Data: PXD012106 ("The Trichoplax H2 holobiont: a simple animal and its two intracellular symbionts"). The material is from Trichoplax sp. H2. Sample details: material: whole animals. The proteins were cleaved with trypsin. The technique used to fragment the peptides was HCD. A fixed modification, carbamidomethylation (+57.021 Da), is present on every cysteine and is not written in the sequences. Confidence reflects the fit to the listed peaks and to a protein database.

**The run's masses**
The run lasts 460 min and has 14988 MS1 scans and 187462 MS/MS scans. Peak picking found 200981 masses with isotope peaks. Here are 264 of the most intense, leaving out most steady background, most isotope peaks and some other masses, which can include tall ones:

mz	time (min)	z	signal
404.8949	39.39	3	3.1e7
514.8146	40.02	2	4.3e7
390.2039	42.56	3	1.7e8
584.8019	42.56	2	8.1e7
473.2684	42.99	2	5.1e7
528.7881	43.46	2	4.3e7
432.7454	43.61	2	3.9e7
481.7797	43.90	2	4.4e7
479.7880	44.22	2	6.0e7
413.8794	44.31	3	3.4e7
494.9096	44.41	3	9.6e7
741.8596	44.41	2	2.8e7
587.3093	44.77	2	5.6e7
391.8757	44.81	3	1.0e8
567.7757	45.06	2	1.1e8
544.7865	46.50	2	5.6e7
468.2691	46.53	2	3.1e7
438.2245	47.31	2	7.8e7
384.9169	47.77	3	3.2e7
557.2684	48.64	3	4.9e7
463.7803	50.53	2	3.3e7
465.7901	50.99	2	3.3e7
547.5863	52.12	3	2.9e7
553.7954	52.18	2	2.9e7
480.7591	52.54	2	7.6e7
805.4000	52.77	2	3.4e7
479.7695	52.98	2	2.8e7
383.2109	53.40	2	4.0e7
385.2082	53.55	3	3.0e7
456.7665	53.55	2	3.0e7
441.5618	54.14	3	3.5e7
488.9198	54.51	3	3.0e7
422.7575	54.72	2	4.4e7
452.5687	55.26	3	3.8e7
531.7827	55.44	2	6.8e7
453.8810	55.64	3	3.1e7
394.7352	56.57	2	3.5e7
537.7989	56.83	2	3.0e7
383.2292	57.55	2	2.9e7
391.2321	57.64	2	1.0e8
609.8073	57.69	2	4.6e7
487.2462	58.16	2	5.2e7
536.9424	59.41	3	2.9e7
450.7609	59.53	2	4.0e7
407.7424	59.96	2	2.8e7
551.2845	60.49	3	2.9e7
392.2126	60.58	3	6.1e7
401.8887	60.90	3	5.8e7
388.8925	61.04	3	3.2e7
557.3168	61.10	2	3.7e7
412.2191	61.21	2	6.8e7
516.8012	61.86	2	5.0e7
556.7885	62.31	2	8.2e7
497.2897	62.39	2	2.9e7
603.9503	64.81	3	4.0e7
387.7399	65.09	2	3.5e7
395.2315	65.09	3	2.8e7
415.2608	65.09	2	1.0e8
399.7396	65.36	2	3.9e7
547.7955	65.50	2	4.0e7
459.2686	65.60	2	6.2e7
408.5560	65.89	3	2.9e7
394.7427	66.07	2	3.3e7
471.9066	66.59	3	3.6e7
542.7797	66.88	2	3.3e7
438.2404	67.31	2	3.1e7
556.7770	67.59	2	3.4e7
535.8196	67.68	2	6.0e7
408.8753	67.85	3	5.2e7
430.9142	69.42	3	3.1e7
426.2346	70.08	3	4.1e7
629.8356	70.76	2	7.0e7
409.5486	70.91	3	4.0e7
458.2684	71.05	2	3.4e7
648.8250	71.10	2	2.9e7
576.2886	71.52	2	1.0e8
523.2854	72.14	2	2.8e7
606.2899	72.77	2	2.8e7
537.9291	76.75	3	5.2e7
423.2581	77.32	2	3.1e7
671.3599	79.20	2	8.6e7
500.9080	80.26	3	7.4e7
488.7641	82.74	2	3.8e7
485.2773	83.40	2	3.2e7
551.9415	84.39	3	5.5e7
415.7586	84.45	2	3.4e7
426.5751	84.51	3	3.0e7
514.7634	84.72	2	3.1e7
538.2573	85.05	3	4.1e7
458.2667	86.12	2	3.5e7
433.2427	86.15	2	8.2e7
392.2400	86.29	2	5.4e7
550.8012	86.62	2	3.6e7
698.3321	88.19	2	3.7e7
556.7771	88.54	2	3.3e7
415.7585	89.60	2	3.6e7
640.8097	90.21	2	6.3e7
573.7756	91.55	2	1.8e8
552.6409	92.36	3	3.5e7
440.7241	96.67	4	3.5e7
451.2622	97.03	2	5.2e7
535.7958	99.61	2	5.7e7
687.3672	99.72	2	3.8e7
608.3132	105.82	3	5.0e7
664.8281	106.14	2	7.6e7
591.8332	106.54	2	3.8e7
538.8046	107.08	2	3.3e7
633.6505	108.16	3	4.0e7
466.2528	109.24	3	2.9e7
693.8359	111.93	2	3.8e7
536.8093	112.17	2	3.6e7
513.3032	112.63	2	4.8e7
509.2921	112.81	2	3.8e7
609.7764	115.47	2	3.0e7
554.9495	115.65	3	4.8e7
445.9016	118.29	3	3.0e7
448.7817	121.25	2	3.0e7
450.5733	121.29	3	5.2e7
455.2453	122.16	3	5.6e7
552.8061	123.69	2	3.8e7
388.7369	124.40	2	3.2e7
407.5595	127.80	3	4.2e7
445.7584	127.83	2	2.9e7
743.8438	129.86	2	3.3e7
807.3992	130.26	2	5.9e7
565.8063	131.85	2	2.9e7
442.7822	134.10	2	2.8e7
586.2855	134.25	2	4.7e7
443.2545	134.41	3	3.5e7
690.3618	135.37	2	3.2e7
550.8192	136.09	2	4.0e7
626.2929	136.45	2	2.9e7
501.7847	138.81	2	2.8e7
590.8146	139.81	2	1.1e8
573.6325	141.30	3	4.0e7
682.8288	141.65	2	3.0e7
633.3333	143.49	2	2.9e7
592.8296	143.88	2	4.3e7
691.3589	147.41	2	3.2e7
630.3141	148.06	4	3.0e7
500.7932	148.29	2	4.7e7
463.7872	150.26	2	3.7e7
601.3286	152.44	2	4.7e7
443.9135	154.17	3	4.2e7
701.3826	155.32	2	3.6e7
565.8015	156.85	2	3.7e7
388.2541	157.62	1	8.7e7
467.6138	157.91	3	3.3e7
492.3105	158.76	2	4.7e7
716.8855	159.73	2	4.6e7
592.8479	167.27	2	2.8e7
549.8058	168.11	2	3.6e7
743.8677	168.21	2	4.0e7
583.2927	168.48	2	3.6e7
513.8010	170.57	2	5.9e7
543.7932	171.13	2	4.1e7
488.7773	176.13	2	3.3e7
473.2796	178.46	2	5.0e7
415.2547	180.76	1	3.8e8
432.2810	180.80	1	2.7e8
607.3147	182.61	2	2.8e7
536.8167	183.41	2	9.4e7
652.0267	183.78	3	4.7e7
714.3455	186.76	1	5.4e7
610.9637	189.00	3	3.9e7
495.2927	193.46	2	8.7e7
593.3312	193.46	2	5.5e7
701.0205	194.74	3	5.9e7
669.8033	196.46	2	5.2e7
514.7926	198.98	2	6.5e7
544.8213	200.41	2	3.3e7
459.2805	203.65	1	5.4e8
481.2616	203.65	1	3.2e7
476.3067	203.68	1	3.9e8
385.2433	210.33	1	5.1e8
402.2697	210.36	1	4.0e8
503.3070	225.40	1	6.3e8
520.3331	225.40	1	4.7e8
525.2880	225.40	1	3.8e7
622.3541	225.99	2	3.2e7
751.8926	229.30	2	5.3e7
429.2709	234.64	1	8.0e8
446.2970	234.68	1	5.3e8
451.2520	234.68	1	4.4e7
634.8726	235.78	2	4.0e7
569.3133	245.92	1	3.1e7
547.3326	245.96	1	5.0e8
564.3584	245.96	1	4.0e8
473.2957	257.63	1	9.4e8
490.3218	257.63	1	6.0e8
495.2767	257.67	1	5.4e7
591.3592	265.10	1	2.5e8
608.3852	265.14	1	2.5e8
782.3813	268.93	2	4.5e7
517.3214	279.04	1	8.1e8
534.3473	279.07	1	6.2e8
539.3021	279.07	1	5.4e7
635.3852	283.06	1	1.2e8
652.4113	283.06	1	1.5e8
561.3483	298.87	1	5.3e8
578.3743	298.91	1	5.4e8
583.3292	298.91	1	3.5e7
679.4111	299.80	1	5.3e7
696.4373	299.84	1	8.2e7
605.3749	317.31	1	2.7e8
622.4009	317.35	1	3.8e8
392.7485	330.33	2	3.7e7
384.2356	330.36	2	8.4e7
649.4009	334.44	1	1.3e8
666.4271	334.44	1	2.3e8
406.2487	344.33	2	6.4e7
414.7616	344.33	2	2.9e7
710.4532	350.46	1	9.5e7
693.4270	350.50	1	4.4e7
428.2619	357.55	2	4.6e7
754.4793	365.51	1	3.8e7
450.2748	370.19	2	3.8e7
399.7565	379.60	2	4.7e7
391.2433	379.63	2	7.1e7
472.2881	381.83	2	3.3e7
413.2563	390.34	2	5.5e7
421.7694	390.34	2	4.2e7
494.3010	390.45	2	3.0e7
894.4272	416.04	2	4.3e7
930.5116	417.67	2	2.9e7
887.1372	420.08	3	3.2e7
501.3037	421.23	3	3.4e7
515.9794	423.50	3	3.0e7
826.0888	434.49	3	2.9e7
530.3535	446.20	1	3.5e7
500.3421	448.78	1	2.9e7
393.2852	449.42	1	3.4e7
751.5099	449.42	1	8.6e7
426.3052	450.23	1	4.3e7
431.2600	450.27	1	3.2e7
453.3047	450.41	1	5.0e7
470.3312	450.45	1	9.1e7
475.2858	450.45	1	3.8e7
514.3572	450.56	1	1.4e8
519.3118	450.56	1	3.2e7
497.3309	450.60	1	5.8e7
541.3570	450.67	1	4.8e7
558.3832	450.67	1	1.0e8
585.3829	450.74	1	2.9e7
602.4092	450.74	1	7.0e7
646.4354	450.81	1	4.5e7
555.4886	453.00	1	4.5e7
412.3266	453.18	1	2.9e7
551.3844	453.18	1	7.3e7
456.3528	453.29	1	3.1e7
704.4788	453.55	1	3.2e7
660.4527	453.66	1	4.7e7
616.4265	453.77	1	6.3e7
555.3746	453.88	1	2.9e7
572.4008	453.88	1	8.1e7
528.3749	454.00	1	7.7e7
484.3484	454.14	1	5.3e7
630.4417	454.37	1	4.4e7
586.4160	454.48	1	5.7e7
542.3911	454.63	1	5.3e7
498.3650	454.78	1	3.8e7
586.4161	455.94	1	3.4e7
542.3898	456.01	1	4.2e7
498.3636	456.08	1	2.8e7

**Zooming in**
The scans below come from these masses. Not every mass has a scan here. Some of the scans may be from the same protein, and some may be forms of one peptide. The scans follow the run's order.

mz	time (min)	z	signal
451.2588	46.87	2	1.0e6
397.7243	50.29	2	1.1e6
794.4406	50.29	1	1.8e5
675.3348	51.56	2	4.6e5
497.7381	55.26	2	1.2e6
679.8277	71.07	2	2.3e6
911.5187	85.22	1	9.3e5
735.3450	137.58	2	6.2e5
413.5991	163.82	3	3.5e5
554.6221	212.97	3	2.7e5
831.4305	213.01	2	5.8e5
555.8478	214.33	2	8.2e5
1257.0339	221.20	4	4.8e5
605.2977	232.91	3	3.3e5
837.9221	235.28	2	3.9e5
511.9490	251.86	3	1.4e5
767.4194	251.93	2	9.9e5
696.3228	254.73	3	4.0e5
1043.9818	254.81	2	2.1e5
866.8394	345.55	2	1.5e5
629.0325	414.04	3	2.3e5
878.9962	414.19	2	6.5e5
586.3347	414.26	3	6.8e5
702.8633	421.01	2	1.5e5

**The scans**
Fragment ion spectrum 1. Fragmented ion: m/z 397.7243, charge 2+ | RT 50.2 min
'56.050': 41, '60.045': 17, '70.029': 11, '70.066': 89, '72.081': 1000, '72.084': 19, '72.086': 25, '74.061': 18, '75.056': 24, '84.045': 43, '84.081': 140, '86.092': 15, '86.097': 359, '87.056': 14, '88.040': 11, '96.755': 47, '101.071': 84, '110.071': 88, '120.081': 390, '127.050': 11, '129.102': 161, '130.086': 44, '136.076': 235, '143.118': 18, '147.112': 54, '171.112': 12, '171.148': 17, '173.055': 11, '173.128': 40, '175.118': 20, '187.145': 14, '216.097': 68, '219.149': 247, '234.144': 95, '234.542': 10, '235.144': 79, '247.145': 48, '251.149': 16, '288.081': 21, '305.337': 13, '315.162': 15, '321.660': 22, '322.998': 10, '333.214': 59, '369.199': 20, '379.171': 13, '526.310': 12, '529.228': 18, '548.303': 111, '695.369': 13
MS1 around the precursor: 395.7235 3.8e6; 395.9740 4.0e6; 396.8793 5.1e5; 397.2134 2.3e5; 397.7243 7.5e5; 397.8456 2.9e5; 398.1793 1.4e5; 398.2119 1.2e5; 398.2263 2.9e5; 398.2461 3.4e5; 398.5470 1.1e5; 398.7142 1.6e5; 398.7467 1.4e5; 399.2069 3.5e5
Peak annotations: 147.112: y(1), 234.144: y(2), 333.214: y(3), 548.303: y(5), 695.369: y(6), 247.145: b(2), 129.102: y(1)-H2O, 130.086: y(1)-NH3, 219.149: a(2), 216.097: SQ internal, 60.045: imm S, 72.081: imm V, 84.045: imm Q-NH3, 84.081: imm K-NH3, 101.071: imm Q, 120.081: imm F
Peptide candidates:
1) VFSQVSK	98%
From: Uncharacterized protein (TRIADDRAFT_64094, B3S197, Trichoplax adhaerens)

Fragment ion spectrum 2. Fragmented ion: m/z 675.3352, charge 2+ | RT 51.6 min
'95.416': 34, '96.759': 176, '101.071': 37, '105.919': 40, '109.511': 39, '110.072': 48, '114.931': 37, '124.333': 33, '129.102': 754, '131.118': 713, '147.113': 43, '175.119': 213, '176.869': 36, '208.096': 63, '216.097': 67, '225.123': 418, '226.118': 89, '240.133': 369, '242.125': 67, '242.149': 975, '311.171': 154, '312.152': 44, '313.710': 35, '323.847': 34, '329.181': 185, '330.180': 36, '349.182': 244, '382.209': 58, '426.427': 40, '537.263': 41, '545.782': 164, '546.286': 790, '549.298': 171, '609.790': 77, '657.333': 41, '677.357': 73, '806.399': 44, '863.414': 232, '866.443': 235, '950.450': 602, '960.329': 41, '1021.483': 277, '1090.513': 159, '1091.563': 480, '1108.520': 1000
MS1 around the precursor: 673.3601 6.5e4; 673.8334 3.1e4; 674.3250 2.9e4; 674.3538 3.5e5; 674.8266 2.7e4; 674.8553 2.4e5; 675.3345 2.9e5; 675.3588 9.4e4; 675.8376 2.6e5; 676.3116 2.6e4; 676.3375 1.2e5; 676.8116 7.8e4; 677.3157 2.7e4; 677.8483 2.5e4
Peak annotations: 175.119: y(1), 349.182: y(3), 549.298: y(5), 677.357: y(6), 806.399: y(7), 863.414: y(8), 950.450: y(9), 1021.483: y(10), 1108.520: y(11), 242.149: b(2), 329.181: b(3), 330.180: y(6)-H2O^2, 1090.513: y(11)-H2O, 609.790: y(12)-H2O^2, 225.123: b(2)-NH3, 311.171: b(3)-H2O, 312.152: b(3)-NH3, 382.209: b(4)-H2O, 216.097: QS internal, 101.071: imm Q
Peptide candidates:
1) LQSASGEQSISSR	99%
From: Protein polybromo-1 (TRIADDRAFT_52108, B3RLS9, Trichoplax adhaerens)

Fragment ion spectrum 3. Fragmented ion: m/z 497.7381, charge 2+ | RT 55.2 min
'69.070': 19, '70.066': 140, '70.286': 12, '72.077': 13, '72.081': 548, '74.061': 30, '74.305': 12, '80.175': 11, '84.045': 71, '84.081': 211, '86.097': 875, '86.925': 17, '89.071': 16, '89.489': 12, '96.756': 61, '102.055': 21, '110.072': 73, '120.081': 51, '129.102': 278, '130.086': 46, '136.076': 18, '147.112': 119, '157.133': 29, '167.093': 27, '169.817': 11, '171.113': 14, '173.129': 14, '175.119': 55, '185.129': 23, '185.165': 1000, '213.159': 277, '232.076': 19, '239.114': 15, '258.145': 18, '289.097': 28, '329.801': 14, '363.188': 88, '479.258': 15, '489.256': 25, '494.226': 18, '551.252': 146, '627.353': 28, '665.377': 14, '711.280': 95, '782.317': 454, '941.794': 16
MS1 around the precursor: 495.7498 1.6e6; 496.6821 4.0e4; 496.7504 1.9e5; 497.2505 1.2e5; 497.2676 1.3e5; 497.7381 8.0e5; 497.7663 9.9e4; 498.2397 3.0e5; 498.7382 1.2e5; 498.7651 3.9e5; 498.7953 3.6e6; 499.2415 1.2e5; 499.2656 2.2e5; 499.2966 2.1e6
Peak annotations: 147.112: y(1), 363.188: y(3), 494.226: y(4), 551.252: y(5), 711.280: y(6), 782.317: y(7), 213.159: b(2), 129.102: y(1)-H2O, 130.086: y(1)-NH3, 258.145: y(2)-H2O, 185.165: a(2), 157.133: IA-CO internal, 185.129: IA internal, 232.076: AC internal, 289.097: ACG internal, 72.081: imm V, 84.045: imm E-H2O, 84.081: imm K-NH3, 86.097: imm L/I, 102.055: imm E
Peptide candidates:
1) VIACGMSEK	99%
From: Uncharacterized protein (TRIADDRAFT_64094, B3S197, Trichoplax adhaerens)

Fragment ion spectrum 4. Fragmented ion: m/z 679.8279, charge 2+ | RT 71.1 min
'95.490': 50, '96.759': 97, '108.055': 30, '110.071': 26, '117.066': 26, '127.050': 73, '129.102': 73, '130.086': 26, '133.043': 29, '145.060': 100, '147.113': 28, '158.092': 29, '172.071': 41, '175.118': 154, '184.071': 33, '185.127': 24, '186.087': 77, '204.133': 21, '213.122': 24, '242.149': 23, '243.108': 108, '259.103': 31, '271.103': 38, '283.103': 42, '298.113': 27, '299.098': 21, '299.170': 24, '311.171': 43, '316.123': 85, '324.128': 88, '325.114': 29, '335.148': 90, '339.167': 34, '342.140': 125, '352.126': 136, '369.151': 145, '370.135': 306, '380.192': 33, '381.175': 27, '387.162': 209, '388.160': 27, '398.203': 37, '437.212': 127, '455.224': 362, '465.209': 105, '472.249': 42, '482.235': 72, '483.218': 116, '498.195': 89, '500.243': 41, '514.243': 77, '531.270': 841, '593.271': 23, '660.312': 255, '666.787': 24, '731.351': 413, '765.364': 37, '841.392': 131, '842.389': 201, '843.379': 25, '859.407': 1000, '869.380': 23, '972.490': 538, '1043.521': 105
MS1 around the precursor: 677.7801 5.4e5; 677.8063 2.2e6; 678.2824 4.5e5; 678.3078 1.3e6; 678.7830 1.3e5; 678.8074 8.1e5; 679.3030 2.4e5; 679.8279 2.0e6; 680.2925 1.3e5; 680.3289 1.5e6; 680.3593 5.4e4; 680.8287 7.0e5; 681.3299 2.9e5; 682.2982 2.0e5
Peak annotations: 175.118: y(1), 335.148: y(2), 531.270: y(4), 660.312: y(5), 731.351: y(6), 859.407: y(7), 972.490: y(8), 1043.521: y(9), 145.060: b(2), 316.123: b(4), 387.162: b(5), 500.243: b(6), 158.092: y(1)-NH3, 514.243: y(4)-NH3, 841.392: y(7)-H2O, 842.389: y(7)-NH3, 127.050: b(2)-H2O, 184.071: b(3)-H2O, 298.113: b(4)-H2O, 299.098: b(4)-NH3, 369.151: b(5)-H2O, 370.135: b(5)-NH3, 482.235: b(6)-H2O, 483.218: b(6)-NH3, 117.066: a(2), 472.249: a(6), 172.071: GN internal, 185.127: AI internal, 186.087: NA internal, 242.149: IQ internal, 243.108: GNA internal, 259.103: SGN internal, 299.170: NAI internal, 133.043: imm C(cam)
Peptide candidates:
1) GSGNAIQAEPVCR	99%
From: Uncharacterized protein (TRIADDRAFT_64094, B3S197, Trichoplax adhaerens)

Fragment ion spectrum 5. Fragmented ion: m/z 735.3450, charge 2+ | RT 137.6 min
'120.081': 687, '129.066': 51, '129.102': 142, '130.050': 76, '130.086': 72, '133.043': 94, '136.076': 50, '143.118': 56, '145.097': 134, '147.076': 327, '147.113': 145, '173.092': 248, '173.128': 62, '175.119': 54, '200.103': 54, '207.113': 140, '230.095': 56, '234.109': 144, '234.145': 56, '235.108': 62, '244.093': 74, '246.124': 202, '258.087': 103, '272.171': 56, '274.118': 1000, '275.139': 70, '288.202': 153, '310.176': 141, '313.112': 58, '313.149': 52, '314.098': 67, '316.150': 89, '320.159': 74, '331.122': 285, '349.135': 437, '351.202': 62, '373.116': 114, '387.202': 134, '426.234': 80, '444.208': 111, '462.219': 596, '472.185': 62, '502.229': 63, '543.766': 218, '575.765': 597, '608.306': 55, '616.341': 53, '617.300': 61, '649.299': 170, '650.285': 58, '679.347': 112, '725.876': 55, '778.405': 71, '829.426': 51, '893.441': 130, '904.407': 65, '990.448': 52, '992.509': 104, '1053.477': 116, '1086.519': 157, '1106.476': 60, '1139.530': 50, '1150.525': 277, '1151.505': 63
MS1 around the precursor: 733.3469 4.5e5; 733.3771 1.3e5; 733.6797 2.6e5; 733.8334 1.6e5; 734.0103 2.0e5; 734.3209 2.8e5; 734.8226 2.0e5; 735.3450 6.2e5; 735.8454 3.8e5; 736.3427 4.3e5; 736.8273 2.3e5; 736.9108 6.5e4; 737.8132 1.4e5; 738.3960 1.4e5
Peak annotations: 147.113: y(1), 608.306: y(6), 679.347: y(7), 778.405: y(8), 893.441: y(9), 1053.477: y(10), 1150.525: y(11), 575.765: y(11)^2, 649.299: y(12)^2, 173.092: b(2), 320.159: b(3), 129.102: y(1)-H2O, 130.086: y(1)-NH3, 1086.519: y(11)-CH4SO, 543.766: y(11)-CH4SO^2, 617.300: y(12)-CH4SO^2, 145.097: a(2), 373.116: PCD internal, 472.185: PCDV internal, 120.081: imm F, 133.043: imm C(cam)
Peptide candidates:
1) TAFPCDVATGM[Oxidation]GVK	99%
From: SSD domain-containing protein (TRIADDRAFT_28666, B3S409, Trichoplax adhaerens)

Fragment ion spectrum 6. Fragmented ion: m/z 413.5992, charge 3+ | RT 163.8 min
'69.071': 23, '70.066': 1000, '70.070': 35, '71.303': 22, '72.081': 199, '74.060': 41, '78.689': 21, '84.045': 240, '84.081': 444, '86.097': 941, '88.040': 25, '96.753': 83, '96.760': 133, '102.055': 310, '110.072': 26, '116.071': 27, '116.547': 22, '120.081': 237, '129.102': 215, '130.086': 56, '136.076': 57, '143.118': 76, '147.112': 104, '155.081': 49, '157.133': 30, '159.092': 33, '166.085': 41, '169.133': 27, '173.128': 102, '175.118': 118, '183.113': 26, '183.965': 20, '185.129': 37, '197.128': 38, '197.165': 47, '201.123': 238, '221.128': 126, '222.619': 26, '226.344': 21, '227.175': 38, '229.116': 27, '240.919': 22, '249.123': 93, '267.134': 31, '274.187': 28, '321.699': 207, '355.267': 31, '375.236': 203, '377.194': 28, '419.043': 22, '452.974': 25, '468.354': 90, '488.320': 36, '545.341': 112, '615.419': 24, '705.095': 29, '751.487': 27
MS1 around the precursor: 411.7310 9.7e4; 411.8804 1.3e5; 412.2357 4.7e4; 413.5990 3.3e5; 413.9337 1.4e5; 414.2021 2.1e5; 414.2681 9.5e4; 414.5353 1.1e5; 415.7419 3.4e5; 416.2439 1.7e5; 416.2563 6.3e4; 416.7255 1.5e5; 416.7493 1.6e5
Peak annotations: 175.118: y(1), 274.187: y(2), 375.236: y(3), 488.320: y(4), 545.341: y(5), 321.699: y(6)^2, 355.267: b(3), 468.354: b(4), 169.133: b(3)-H2O^2, 155.081: PG internal, 173.128: TV-CO internal, 183.113: TV-H2O internal, 201.123: TV internal, 227.175: LL internal, 70.066: imm P, 72.081: imm V, 74.060: imm T, 84.045: imm E-H2O, 84.081: imm K-NH3, 86.097: imm L/I, 102.055: imm E
Peptide candidates:
1) KLLLEPGLTVR	99%
From: Uncharacterized protein (TRIADDRAFT_64094, B3S197, Trichoplax adhaerens)

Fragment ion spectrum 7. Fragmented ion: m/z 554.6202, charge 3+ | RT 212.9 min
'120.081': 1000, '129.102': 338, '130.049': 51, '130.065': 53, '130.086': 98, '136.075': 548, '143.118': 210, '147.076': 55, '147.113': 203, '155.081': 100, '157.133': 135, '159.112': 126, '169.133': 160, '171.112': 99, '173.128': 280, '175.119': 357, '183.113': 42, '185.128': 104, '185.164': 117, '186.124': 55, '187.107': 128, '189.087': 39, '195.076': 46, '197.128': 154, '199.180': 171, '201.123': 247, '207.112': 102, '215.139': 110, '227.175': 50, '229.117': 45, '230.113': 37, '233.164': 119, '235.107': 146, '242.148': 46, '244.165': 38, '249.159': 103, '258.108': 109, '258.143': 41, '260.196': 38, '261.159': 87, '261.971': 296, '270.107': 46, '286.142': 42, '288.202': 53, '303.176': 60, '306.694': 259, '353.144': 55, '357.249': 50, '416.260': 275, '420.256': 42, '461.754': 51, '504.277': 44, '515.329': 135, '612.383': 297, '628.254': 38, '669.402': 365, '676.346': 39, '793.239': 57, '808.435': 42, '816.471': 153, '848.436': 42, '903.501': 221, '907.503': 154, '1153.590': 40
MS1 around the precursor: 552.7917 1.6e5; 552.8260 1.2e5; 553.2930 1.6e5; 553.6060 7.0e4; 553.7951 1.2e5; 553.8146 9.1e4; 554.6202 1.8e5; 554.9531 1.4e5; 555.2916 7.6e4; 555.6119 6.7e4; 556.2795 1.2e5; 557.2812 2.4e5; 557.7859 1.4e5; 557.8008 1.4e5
Peak annotations: 175.119: y(1), 303.176: y(2), 416.260: y(3), 515.329: y(4), 612.383: y(5), 306.694: y(5)^2, 669.402: y(6), 816.471: y(7), 903.501: y(8), 270.107: b(3)-H2O, 628.254: b(6)-H2O, 120.081: imm F
Peptide candidates:
1) EGTTQEISFGPVLQR	99%
From: SSD domain-containing protein (TRIADDRAFT_28666, B3S409, Trichoplax adhaerens)

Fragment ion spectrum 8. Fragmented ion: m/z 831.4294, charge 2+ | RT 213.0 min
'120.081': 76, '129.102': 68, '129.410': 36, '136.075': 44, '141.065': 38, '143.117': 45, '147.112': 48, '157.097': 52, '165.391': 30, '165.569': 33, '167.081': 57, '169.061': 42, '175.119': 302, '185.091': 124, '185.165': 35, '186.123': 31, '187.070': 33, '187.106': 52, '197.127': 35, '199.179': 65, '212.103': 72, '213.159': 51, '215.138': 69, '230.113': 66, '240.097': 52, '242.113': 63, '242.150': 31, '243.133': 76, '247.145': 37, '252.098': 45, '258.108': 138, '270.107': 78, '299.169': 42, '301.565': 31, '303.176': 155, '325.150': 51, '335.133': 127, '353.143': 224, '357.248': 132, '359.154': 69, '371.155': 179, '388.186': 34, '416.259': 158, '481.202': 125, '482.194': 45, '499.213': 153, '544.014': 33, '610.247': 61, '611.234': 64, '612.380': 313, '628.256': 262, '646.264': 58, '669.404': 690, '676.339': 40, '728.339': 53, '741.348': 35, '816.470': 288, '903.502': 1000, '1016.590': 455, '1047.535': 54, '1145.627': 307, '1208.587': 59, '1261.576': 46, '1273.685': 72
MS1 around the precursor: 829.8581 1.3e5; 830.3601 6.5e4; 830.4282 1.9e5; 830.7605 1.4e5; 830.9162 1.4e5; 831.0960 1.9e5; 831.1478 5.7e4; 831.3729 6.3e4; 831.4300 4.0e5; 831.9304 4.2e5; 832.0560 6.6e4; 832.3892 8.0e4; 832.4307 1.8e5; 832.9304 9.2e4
Same neutral mass as scan 7, in a different charge state and at about the same time. Recurring here: that scan's y(1), y(2), y(3), y(5), y(6), y(7) and y(8).
Peak annotations: 175.119: y(1), 303.176: y(2), 416.259: y(3), 612.380: y(5), 669.404: y(6), 816.470: y(7), 903.502: y(8), 1016.590: y(9), 1145.627: y(10), 1273.685: y(11), 187.070: b(2), 646.264: b(6), 169.061: b(2)-H2O, 270.107: b(3)-H2O, 371.155: b(4)-H2O, 499.213: b(5)-H2O, 628.256: b(6)-H2O, 185.165: VL-CO internal, 197.127: PV internal, 212.103: TQ-H2O internal, 213.159: VL internal, 215.138: EI-CO internal, 230.113: TQ internal, 240.097: QE-H2O internal, 242.150: LQ internal, 243.133: EI internal, 258.108: QE internal, 359.154: TQE internal, 120.081: imm F
Peptide candidates:
1) EGTTQEISFGPVLQR	99%
From: SSD domain-containing protein (TRIADDRAFT_28666, B3S409, Trichoplax adhaerens)

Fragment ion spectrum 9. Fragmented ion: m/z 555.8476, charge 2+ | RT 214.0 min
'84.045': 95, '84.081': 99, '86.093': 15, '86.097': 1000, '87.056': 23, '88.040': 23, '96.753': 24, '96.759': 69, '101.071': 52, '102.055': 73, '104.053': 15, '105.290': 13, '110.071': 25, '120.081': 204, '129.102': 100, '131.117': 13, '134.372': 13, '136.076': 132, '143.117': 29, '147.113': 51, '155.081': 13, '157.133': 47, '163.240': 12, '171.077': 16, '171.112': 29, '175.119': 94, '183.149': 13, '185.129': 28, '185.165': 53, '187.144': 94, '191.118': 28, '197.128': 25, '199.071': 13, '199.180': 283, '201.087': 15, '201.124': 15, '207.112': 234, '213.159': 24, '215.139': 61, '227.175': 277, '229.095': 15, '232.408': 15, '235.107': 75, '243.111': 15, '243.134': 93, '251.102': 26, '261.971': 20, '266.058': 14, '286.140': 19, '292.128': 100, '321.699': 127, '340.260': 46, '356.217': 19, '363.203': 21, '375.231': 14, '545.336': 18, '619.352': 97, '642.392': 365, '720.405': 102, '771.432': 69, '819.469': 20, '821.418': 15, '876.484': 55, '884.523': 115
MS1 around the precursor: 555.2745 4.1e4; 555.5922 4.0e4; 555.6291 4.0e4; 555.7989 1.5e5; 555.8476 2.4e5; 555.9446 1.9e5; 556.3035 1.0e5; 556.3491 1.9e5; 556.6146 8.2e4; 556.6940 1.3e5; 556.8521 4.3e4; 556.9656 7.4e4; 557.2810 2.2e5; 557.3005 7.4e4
Relative to scan 6, this peptide measures about 128.10 Da lighter. Shared peaks include scan 6's y(1), y(3), y(5) and y(6)^2. Shifted by that mass: that scan's b(3) to 227.175 (b(2) here), b(4) to 340.260 (b(3) here).
Peak annotations: 175.119: y(1), 375.231: y(3), 545.336: y(5), 642.392: y(6), 321.699: y(6)^2, 771.432: y(7), 884.523: y(8), 227.175: b(2), 340.260: b(3), 199.180: a(2), 143.117: GL-CO internal, 155.081: PG internal, 171.112: GL internal, 187.144: LT-CO internal, 197.128: LT-H2O internal, 201.124: TV internal, 215.139: LT internal, 243.134: LE internal, 356.217: LLE internal, 84.045: imm E-H2O, 86.097: imm L/I, 102.055: imm E
Peptide candidates:
1) LLLEPGLTVR	99%
From: Uncharacterized protein (TRIADDRAFT_64094, B3S197, Trichoplax adhaerens)

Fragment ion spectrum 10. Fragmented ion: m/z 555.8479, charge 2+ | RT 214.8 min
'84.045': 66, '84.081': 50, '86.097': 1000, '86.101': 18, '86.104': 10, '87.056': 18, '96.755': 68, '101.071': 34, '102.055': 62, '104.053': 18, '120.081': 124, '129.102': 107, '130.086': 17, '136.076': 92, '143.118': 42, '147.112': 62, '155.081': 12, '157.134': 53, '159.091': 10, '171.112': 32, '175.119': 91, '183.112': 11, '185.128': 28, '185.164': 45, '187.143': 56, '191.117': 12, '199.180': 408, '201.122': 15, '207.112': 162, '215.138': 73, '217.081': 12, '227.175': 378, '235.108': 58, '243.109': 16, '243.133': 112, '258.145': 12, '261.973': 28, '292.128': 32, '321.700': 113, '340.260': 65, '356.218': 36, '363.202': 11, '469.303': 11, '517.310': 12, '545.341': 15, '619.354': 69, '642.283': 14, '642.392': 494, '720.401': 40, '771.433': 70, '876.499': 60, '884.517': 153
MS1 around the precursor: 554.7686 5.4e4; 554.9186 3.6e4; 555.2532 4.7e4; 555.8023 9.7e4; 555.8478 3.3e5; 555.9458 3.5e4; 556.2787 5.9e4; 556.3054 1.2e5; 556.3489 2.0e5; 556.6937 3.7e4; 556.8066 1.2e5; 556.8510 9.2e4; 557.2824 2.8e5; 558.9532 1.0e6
Same precursor as scan 9. The peaks in common include scan 9's b(2), b(3), y(1), y(5), y(6), y(6)^2, y(7) and y(8).
Peak annotations: 175.119: y(1), 545.341: y(5), 642.392: y(6), 321.700: y(6)^2, 771.433: y(7), 884.517: y(8), 227.175: b(2), 340.260: b(3), 469.303: b(4), 199.180: a(2), 143.118: GL-CO internal, 155.081: PG internal, 171.112: GL internal, 183.112: TV-H2O internal, 187.143: LT-CO internal, 201.122: TV internal, 215.138: LT internal, 243.133: LE internal, 356.218: LLE internal, 84.045: imm E-H2O, 86.097: imm L/I, 102.055: imm E
Peptide candidates:
1) LLLEPGLTVR	98%
From: Uncharacterized protein (TRIADDRAFT_64094, B3S197, Trichoplax adhaerens)

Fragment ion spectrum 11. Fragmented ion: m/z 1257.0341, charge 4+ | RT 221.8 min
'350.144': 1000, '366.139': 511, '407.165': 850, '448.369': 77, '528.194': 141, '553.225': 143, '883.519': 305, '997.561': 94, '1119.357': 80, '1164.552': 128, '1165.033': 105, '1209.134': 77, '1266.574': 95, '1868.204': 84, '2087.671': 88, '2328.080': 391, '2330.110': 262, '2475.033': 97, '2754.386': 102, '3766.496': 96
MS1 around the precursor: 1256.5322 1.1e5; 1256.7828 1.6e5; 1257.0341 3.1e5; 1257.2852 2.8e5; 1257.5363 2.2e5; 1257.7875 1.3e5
Peak annotations: no ion series assigned
Peptide candidates: no confident match

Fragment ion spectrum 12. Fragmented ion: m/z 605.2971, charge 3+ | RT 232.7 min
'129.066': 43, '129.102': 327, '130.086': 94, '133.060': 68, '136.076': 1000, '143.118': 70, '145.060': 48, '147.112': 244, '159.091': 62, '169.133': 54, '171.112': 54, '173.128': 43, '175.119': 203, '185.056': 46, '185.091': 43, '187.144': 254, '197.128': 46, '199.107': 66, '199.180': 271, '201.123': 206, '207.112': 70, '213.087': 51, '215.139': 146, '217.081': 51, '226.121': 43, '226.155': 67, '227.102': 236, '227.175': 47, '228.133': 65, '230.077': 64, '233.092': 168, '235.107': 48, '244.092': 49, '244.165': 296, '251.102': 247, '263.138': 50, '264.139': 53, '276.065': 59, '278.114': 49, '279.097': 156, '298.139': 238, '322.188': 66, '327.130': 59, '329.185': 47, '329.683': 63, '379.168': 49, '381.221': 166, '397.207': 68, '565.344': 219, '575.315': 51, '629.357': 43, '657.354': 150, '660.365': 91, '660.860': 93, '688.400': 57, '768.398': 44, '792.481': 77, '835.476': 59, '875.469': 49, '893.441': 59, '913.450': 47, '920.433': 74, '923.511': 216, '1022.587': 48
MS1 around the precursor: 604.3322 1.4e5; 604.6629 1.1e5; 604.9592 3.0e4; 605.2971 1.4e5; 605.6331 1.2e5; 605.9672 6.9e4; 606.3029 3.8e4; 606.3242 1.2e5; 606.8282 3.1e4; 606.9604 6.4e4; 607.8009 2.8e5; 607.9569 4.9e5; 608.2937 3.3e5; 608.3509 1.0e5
Peak annotations: 147.112: y(1), 244.165: y(2), 381.221: y(3), 565.344: y(5), 792.481: y(7), 923.511: y(8), 1022.587: y(9), 660.365: y(12)^2, 768.398: y(14)^2, 279.097: b(2), 129.102: y(1)-H2O, 130.086: y(1)-NH3, 226.155: y(2)-H2O, 251.102: a(2), 298.139: PEA internal, 322.188: ALH internal, 397.207: PEAV internal, 136.076: imm Y
Peptide candidates:
1) YDTDPEAVMNIALHPK	99%
From: Uncharacterized protein (TRIADDRAFT_64094, B3S197, Trichoplax adhaerens)

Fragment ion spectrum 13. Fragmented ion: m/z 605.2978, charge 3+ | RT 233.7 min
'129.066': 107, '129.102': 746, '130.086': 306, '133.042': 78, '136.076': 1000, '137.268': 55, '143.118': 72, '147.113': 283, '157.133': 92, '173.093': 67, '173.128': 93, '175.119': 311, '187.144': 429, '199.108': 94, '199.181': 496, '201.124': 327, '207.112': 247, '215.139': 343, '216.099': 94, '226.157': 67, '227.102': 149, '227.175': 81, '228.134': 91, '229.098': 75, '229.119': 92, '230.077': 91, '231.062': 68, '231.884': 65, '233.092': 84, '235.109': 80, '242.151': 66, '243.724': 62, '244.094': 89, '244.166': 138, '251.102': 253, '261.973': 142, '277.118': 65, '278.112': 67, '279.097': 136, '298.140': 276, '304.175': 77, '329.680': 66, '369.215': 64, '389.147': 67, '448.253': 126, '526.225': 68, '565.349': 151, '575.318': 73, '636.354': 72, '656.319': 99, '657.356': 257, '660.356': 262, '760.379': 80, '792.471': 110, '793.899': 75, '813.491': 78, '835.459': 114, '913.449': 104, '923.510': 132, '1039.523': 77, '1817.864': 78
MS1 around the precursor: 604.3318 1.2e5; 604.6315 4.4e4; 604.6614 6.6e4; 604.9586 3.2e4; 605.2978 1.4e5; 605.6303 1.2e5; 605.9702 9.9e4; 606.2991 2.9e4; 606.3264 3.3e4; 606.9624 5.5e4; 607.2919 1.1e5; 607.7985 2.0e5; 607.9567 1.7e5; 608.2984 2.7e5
Same precursor as scan 12. Recurring here: that scan's b(2), y(1), y(2), y(5), y(7), y(8) and y(12)^2.
Peak annotations: 147.113: y(1), 244.166: y(2), 565.349: y(5), 792.471: y(7), 923.510: y(8), 660.356: y(12)^2, 279.097: b(2), 129.102: y(1)-H2O, 130.086: y(1)-NH3, 226.157: y(2)-H2O, 251.102: a(2), 298.140: PEA internal, 136.076: imm Y
Peptide candidates:
1) YDTDPEAVMNIALHPK	90%
From: Uncharacterized protein (TRIADDRAFT_64094, B3S197, Trichoplax adhaerens)

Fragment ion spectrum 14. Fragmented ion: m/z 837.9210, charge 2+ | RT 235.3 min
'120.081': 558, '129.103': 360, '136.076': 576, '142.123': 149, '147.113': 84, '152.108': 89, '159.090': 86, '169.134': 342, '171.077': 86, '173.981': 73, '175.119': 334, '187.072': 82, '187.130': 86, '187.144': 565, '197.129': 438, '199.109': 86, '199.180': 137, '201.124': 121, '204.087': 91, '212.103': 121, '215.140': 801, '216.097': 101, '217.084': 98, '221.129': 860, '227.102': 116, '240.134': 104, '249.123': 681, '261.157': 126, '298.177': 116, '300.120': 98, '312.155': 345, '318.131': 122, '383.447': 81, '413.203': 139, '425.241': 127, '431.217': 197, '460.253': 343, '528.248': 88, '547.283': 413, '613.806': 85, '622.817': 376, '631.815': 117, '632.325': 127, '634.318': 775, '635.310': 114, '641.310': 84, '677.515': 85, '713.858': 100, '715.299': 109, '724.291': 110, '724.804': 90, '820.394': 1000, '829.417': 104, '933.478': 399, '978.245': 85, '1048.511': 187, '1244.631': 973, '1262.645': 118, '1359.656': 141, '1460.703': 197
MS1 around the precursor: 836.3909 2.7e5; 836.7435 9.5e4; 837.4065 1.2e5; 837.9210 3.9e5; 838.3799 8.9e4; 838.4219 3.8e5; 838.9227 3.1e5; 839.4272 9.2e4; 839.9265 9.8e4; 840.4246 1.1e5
Peak annotations: 175.119: y(1), 460.253: y(4), 547.283: y(5), 634.318: y(6), 820.394: y(7), 933.478: y(8), 1048.511: y(9), 1244.631: y(11), 622.817: y(11)^2, 1359.656: y(12), 1460.703: y(13), 215.140: b(2), 431.217: b(4), 613.806: y(11)-H2O^2, 197.129: b(2)-H2O, 298.177: b(3)-H2O, 413.203: b(4)-H2O, 187.144: a(2), 829.417: prec-NH3^2, 199.109: PT internal, 217.084: TD internal, 300.120: TTD-H2O internal, 312.155: DPV internal, 318.131: TTD internal, 425.241: PVDL internal, 159.090: imm W
Peptide candidates:
1) ITTDPVDLWSSPTSR	99%
From: SSD domain-containing protein (TRIADDRAFT_28666, B3S409, Trichoplax adhaerens)

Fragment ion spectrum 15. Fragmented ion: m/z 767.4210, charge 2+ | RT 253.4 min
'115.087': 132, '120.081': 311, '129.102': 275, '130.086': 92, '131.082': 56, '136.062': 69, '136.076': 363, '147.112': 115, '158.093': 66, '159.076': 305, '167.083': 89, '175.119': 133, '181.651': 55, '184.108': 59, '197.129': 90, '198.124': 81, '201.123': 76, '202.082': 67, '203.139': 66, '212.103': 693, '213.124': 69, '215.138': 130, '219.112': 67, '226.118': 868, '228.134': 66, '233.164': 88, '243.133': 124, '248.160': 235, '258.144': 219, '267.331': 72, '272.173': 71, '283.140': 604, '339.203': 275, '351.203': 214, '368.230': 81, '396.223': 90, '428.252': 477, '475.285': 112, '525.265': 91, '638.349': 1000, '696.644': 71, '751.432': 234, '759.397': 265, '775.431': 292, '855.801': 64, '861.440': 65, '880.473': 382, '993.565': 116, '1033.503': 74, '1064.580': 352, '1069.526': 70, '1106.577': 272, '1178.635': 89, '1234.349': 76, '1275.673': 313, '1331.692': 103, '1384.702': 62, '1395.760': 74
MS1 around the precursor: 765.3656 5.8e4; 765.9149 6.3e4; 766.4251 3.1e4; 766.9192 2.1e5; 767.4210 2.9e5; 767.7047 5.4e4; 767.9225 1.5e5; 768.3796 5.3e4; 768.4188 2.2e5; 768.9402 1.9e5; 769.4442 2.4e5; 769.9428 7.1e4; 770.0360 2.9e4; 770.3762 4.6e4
Peak annotations: 147.112: y(1), 248.160: y(2), 475.285: y(4), 638.349: y(5), 751.432: y(6), 880.473: y(7), 993.565: y(8), 1178.635: y(10), 159.076: b(2), 258.144: b(3), 129.102: y(1)-H2O, 130.086: y(1)-NH3, 131.082: a(2), 283.140: PNA internal, 396.223: PNAL internal, 525.265: PNALE internal, 136.076: imm Y
Peptide candidates:
1) TGVPNALEIYNLTK isolated at M+1	99%
From: Uncharacterized protein (TRIADDRAFT_64094, B3S197, Trichoplax adhaerens)

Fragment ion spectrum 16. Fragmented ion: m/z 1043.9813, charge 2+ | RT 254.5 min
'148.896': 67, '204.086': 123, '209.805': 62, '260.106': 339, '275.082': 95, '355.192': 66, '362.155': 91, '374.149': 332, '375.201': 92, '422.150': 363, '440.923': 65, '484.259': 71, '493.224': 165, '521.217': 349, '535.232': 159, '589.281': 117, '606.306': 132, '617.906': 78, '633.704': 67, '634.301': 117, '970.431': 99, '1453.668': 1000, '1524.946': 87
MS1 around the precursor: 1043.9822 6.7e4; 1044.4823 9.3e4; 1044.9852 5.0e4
Peak annotations: 970.431: y(8), 1453.668: y(13), 260.106: b(2), 374.149: b(3), 521.217: b(4), 634.301: b(5), 493.224: a(4), 606.306: a(5), 275.082: CN internal, 375.201: NFL internal, 422.150: CNF internal, 535.232: CNFL internal
Peptide candidates:
1) VCNFLPGSLESDCNTFVK	90%
From: Saposin B-type domain-containing protein (TRIADDRAFT_64206, B3S649, Trichoplax adhaerens)

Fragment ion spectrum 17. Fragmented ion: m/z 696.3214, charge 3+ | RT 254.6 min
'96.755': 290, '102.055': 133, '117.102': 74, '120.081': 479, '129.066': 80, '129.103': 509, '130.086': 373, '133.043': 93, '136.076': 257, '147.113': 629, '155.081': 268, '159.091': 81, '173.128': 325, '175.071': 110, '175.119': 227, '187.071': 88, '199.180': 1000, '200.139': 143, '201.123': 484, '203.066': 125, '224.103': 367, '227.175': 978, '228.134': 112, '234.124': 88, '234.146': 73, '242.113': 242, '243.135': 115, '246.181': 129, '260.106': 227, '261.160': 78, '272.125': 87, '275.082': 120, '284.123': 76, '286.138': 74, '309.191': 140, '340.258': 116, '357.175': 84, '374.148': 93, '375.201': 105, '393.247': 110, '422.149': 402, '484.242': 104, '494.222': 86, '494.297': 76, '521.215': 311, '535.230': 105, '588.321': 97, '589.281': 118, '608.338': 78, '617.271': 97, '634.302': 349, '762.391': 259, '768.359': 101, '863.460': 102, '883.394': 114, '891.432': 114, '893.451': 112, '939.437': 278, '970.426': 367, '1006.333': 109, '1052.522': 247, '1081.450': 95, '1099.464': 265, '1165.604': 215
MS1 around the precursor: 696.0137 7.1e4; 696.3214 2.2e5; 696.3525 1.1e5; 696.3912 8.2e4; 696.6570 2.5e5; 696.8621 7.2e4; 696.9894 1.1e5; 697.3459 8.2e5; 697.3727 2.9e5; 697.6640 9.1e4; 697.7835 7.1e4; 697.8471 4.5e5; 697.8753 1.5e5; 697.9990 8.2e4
Same neutral mass as scan 16, in a different charge state and at about the same time. Shared peaks include scan 16's b(2), b(3), b(4), b(5) and y(8).
Peak annotations: 147.113: y(1), 246.181: y(2), 393.247: y(3), 494.297: y(4), 608.338: y(5), 768.359: y(6), 883.394: y(7), 970.426: y(8), 1099.464: y(9), 260.106: b(2), 374.148: b(3), 521.215: b(4), 634.302: b(5), 129.103: y(1)-H2O, 130.086: y(1)-NH3, 1081.450: y(9)-H2O, 617.271: b(5)-NH3, 224.103: PGS-H2O internal, 242.113: PGS internal, 375.201: NFL internal, 422.149: CNF internal, 535.230: CNFL internal, 102.055: imm E, 120.081: imm F, 133.043: imm C(cam)
Peptide candidates:
1) VCNFLPGSLESDCNTFVK	99%
From: Saposin B-type domain-containing protein (TRIADDRAFT_64206, B3S649, Trichoplax adhaerens)

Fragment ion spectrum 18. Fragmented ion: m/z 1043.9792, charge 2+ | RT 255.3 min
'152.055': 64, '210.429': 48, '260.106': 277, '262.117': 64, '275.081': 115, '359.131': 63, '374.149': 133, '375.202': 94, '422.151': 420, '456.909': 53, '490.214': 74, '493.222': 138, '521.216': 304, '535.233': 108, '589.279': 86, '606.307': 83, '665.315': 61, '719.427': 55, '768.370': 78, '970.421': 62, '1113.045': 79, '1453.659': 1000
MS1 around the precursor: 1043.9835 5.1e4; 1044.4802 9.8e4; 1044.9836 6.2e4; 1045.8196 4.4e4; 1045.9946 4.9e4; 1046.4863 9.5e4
Same neutral mass as scan 17, at another charge. The peaks in common include that scan's b(2), b(3), b(4), y(6) and y(8).
Peak annotations: 768.370: y(6), 970.421: y(8), 1453.659: y(13), 260.106: b(2), 374.149: b(3), 521.216: b(4), 493.222: a(4), 262.117: NF internal, 275.081: CN internal, 375.202: NFL internal, 422.151: CNF internal, 535.233: CNFL internal
Peptide candidates:
1) VCNFLPGSLESDCNTFVK	90%
From: Saposin B-type domain-containing protein (TRIADDRAFT_64206, B3S649, Trichoplax adhaerens)

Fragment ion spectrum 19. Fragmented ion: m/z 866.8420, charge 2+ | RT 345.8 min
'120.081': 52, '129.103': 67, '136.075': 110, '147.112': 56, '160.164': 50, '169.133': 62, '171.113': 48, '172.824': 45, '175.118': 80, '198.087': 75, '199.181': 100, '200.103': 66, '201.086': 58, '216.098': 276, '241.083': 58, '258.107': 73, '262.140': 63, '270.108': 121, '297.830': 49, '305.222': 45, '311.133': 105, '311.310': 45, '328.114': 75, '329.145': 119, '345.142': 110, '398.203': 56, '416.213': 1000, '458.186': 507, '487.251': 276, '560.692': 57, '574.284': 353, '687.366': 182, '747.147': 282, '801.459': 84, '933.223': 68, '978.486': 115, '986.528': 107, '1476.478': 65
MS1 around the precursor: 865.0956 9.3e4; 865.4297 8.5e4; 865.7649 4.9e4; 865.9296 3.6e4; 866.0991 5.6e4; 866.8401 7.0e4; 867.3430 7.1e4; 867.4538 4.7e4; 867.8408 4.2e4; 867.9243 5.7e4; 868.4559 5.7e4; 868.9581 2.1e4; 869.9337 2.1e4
Peak annotations: no ion series assigned
Peptide candidates: none found

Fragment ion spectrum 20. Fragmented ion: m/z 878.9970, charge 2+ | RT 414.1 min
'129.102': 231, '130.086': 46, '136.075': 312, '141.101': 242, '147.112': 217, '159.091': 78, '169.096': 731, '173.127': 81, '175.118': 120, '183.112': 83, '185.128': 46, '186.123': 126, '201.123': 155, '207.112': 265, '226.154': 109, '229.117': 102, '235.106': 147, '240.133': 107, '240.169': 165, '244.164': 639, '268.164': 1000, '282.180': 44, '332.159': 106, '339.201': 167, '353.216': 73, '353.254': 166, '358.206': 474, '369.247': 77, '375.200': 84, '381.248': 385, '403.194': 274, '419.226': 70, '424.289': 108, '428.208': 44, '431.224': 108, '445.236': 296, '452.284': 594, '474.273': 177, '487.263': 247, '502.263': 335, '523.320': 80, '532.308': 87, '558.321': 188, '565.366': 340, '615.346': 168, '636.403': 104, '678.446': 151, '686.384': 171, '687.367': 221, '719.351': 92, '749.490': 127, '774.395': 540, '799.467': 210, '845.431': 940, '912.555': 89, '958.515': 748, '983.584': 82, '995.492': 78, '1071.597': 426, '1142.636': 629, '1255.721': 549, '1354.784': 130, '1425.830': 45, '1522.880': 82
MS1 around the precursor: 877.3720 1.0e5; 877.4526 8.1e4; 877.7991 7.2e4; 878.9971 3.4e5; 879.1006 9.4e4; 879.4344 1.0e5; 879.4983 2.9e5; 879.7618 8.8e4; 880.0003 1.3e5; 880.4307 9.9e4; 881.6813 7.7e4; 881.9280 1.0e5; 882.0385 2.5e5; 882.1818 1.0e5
Peak annotations: 147.112: y(1), 244.164: y(2), 358.206: y(3), 445.236: y(4), 558.321: y(5), 687.367: y(6), 774.395: y(7), 845.431: y(8), 958.515: y(9), 1071.597: y(10), 1142.636: y(11), 1255.721: y(12), 1354.784: y(13), 1425.830: y(14), 1522.880: y(15), 235.106: b(2), 332.159: b(3), 403.194: b(4), 502.263: b(5), 615.346: b(6), 686.384: b(7), 799.467: b(8), 912.555: b(9), 983.584: b(10), 129.102: y(1)-H2O, 130.086: y(1)-NH3, 226.154: y(2)-H2O, 428.208: y(4)-NH3, 207.112: a(2), 375.200: a(4), 141.101: AP-CO internal, 169.096: AP internal, 173.127: IS-CO internal, 183.112: IS-H2O internal, 185.128: IA internal, 201.123: IS internal, 240.133: APA internal, 268.164: PAV internal, 339.201: APAV internal, 369.247: ALLA internal, 381.248: PAVI internal, 452.284: PAVIA internal, 565.366: PAVIAL internal, 136.075: imm Y
Peptide candidates:
1) YAPAVIALLASEISNPK	99%
From: Saposin B-type domain-containing protein (TRIADDRAFT_64206, B3S649, Trichoplax adhaerens)

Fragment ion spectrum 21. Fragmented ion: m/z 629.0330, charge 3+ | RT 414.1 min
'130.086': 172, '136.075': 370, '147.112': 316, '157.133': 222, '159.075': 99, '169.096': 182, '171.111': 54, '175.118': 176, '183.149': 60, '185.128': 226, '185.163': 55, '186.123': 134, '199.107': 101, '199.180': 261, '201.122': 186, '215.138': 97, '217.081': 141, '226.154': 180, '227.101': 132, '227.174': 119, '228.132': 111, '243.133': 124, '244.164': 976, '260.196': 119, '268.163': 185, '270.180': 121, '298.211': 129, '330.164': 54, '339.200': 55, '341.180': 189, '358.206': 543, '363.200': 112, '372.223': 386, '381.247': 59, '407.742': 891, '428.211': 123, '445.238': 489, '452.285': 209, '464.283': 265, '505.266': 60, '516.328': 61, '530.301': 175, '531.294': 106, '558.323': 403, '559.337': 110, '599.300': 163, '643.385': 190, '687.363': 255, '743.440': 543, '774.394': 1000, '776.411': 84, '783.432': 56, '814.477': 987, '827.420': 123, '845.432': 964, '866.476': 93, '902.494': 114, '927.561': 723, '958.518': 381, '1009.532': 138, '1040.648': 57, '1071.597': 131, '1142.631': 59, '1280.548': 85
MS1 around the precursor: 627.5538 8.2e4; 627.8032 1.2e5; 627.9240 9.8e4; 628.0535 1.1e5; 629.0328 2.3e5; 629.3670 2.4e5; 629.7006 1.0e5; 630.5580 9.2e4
Compared with scan 20, the neutral mass is about 128.10 Da heavier. Shared peaks include scan 20's y(4), y(5), y(6), y(7), y(8), y(9), y(10) and y(11). Shifted by that mass: scan 20's b(2) to 363.200 (b(3) here), b(4) to 531.294 (b(5) here), b(6) to 743.440 (b(7) here), b(7) to 814.477 (b(8) here), b(8) to 927.561 (b(9) here).
Peak annotations: 147.112: y(1), 244.164: y(2), 358.206: y(3), 445.238: y(4), 558.323: y(5), 687.363: y(6), 774.394: y(7), 845.432: y(8), 958.518: y(9), 1071.597: y(10), 1142.631: y(11), 363.200: b(3), 531.294: b(5), 743.440: b(7), 372.223: b(7)^2, 814.477: b(8), 407.742: b(8)^2, 927.561: b(9), 464.283: b(9)^2, 1040.648: b(10), 130.086: y(1)-NH3, 226.154: y(2)-H2O, 341.180: y(3)-NH3, 428.211: y(4)-NH3, 827.420: y(8)-H2O, 157.133: IA-CO internal, 159.075: AS internal, 169.096: AP internal, 171.111: AV internal, 185.128: IA internal, 199.180: LL-CO internal, 201.122: IS internal, 215.138: EI-CO internal, 217.081: SE internal, 227.174: LL internal, 243.133: EI internal, 268.163: PAV internal, 298.211: IAL internal, 330.164: SEI internal, 339.200: APAV internal, 381.247: PAVI internal, 452.285: PAVIA internal, 136.075: imm Y
Peptide candidates:
1) KYAPAVIALLASEISNPK	99%
From: Saposin B-type domain-containing protein (TRIADDRAFT_64206, B3S649, Trichoplax adhaerens)

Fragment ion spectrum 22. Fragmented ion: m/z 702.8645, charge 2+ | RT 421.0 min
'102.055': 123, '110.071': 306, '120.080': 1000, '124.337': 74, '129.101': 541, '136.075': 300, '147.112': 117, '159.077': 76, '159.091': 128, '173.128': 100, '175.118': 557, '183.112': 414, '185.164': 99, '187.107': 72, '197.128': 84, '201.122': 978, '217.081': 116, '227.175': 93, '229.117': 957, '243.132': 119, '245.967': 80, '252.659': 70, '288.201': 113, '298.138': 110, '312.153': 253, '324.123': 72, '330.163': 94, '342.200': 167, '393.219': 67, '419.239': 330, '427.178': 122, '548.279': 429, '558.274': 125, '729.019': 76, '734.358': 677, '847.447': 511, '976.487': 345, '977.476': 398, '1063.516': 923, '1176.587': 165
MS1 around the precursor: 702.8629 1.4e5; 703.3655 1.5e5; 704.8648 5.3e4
Peak annotations: 175.118: y(1), 288.201: y(2), 419.239: y(3), 548.279: y(4), 734.358: y(5), 847.447: y(6), 976.487: y(7), 1063.516: y(8), 1176.587: y(9), 229.117: b(2), 342.200: b(3), 558.274: b(5), 201.122: a(2), 217.081: SE internal, 243.132: EI internal, 312.153: LSE-H2O internal, 330.163: LSE internal, 102.055: imm E, 159.091: imm W
Peptide candidates:
1) LDLSEIWEMLR	99%
From: Protein polybromo-1 (TRIADDRAFT_52108, B3RLS9, Trichoplax adhaerens)

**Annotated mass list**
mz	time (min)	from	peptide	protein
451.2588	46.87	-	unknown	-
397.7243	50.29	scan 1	VFSQVSK	Uncharacterized protein (B3S197)
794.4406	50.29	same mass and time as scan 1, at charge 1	VFSQVSK	Uncharacterized protein (B3S197)
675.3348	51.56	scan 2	LQSASGEQSISSR	Protein polybromo-1 (B3RLS9)
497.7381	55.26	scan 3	VIACGMSEK	Uncharacterized protein (B3S197)
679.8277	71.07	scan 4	GSGNAIQAEPVCR	Uncharacterized protein (B3S197)
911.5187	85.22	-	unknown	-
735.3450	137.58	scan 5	TAFPCDVATGM[Oxidation]GVK	SSD domain-containing protein (B3S409)
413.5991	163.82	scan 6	KLLLEPGLTVR	Uncharacterized protein (B3S197)
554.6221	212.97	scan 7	EGTTQEISFGPVLQR	SSD domain-containing protein (B3S409)
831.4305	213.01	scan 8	EGTTQEISFGPVLQR	SSD domain-containing protein (B3S409)
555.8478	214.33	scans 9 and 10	LLLEPGLTVR	Uncharacterized protein (B3S197)
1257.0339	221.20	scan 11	unknown	-
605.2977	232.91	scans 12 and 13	YDTDPEAVMNIALHPK	Uncharacterized protein (B3S197)
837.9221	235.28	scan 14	ITTDPVDLWSSPTSR	SSD domain-containing protein (B3S409)
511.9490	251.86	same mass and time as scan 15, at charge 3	TGVPNALEIYNLTK isolated at M+1	Uncharacterized protein (B3S197)
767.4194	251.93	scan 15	TGVPNALEIYNLTK isolated at M+1	Uncharacterized protein (B3S197)
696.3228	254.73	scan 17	VCNFLPGSLESDCNTFVK	Saposin B-type domain-containing protein (B3S649)
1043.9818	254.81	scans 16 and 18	VCNFLPGSLESDCNTFVK	Saposin B-type domain-containing protein (B3S649)
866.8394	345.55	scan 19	unknown	-
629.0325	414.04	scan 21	KYAPAVIALLASEISNPK	Saposin B-type domain-containing protein (B3S649)
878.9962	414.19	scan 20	YAPAVIALLASEISNPK	Saposin B-type domain-containing protein (B3S649)
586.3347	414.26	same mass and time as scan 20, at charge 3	YAPAVIALLASEISNPK	Saposin B-type domain-containing protein (B3S649)
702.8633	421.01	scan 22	LDLSEIWEMLR	Protein polybromo-1 (B3RLS9)

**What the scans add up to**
- Scans 1, 3, 4, 6, 9, 10, 12, 13 and 15: 7 peptides of Uncharacterized protein (TRIADDRAFT_64094, B3S197, Trichoplax adhaerens). These scans cover residues 35-77, 80-88 and 117-134 of its 397 residues.
- Scans 2 and 22: 2 peptides of Protein polybromo-1 (TRIADDRAFT_52108, B3RLS9, Trichoplax adhaerens). These scans cover residues 159-171 and 512-522 of its 1204 residues.
- Scans 5, 7, 8 and 14: 3 peptides of SSD domain-containing protein (TRIADDRAFT_28666, B3S409, Trichoplax adhaerens). These scans cover residues 161-174, 319-333 and 370-384 of its 1218 residues.
- Scans 16, 17, 18, 20 and 21: 3 peptides of Saposin B-type domain-containing protein (TRIADDRAFT_64206, B3S649, Trichoplax adhaerens). These scans cover residues 158-193 of its 265 residues.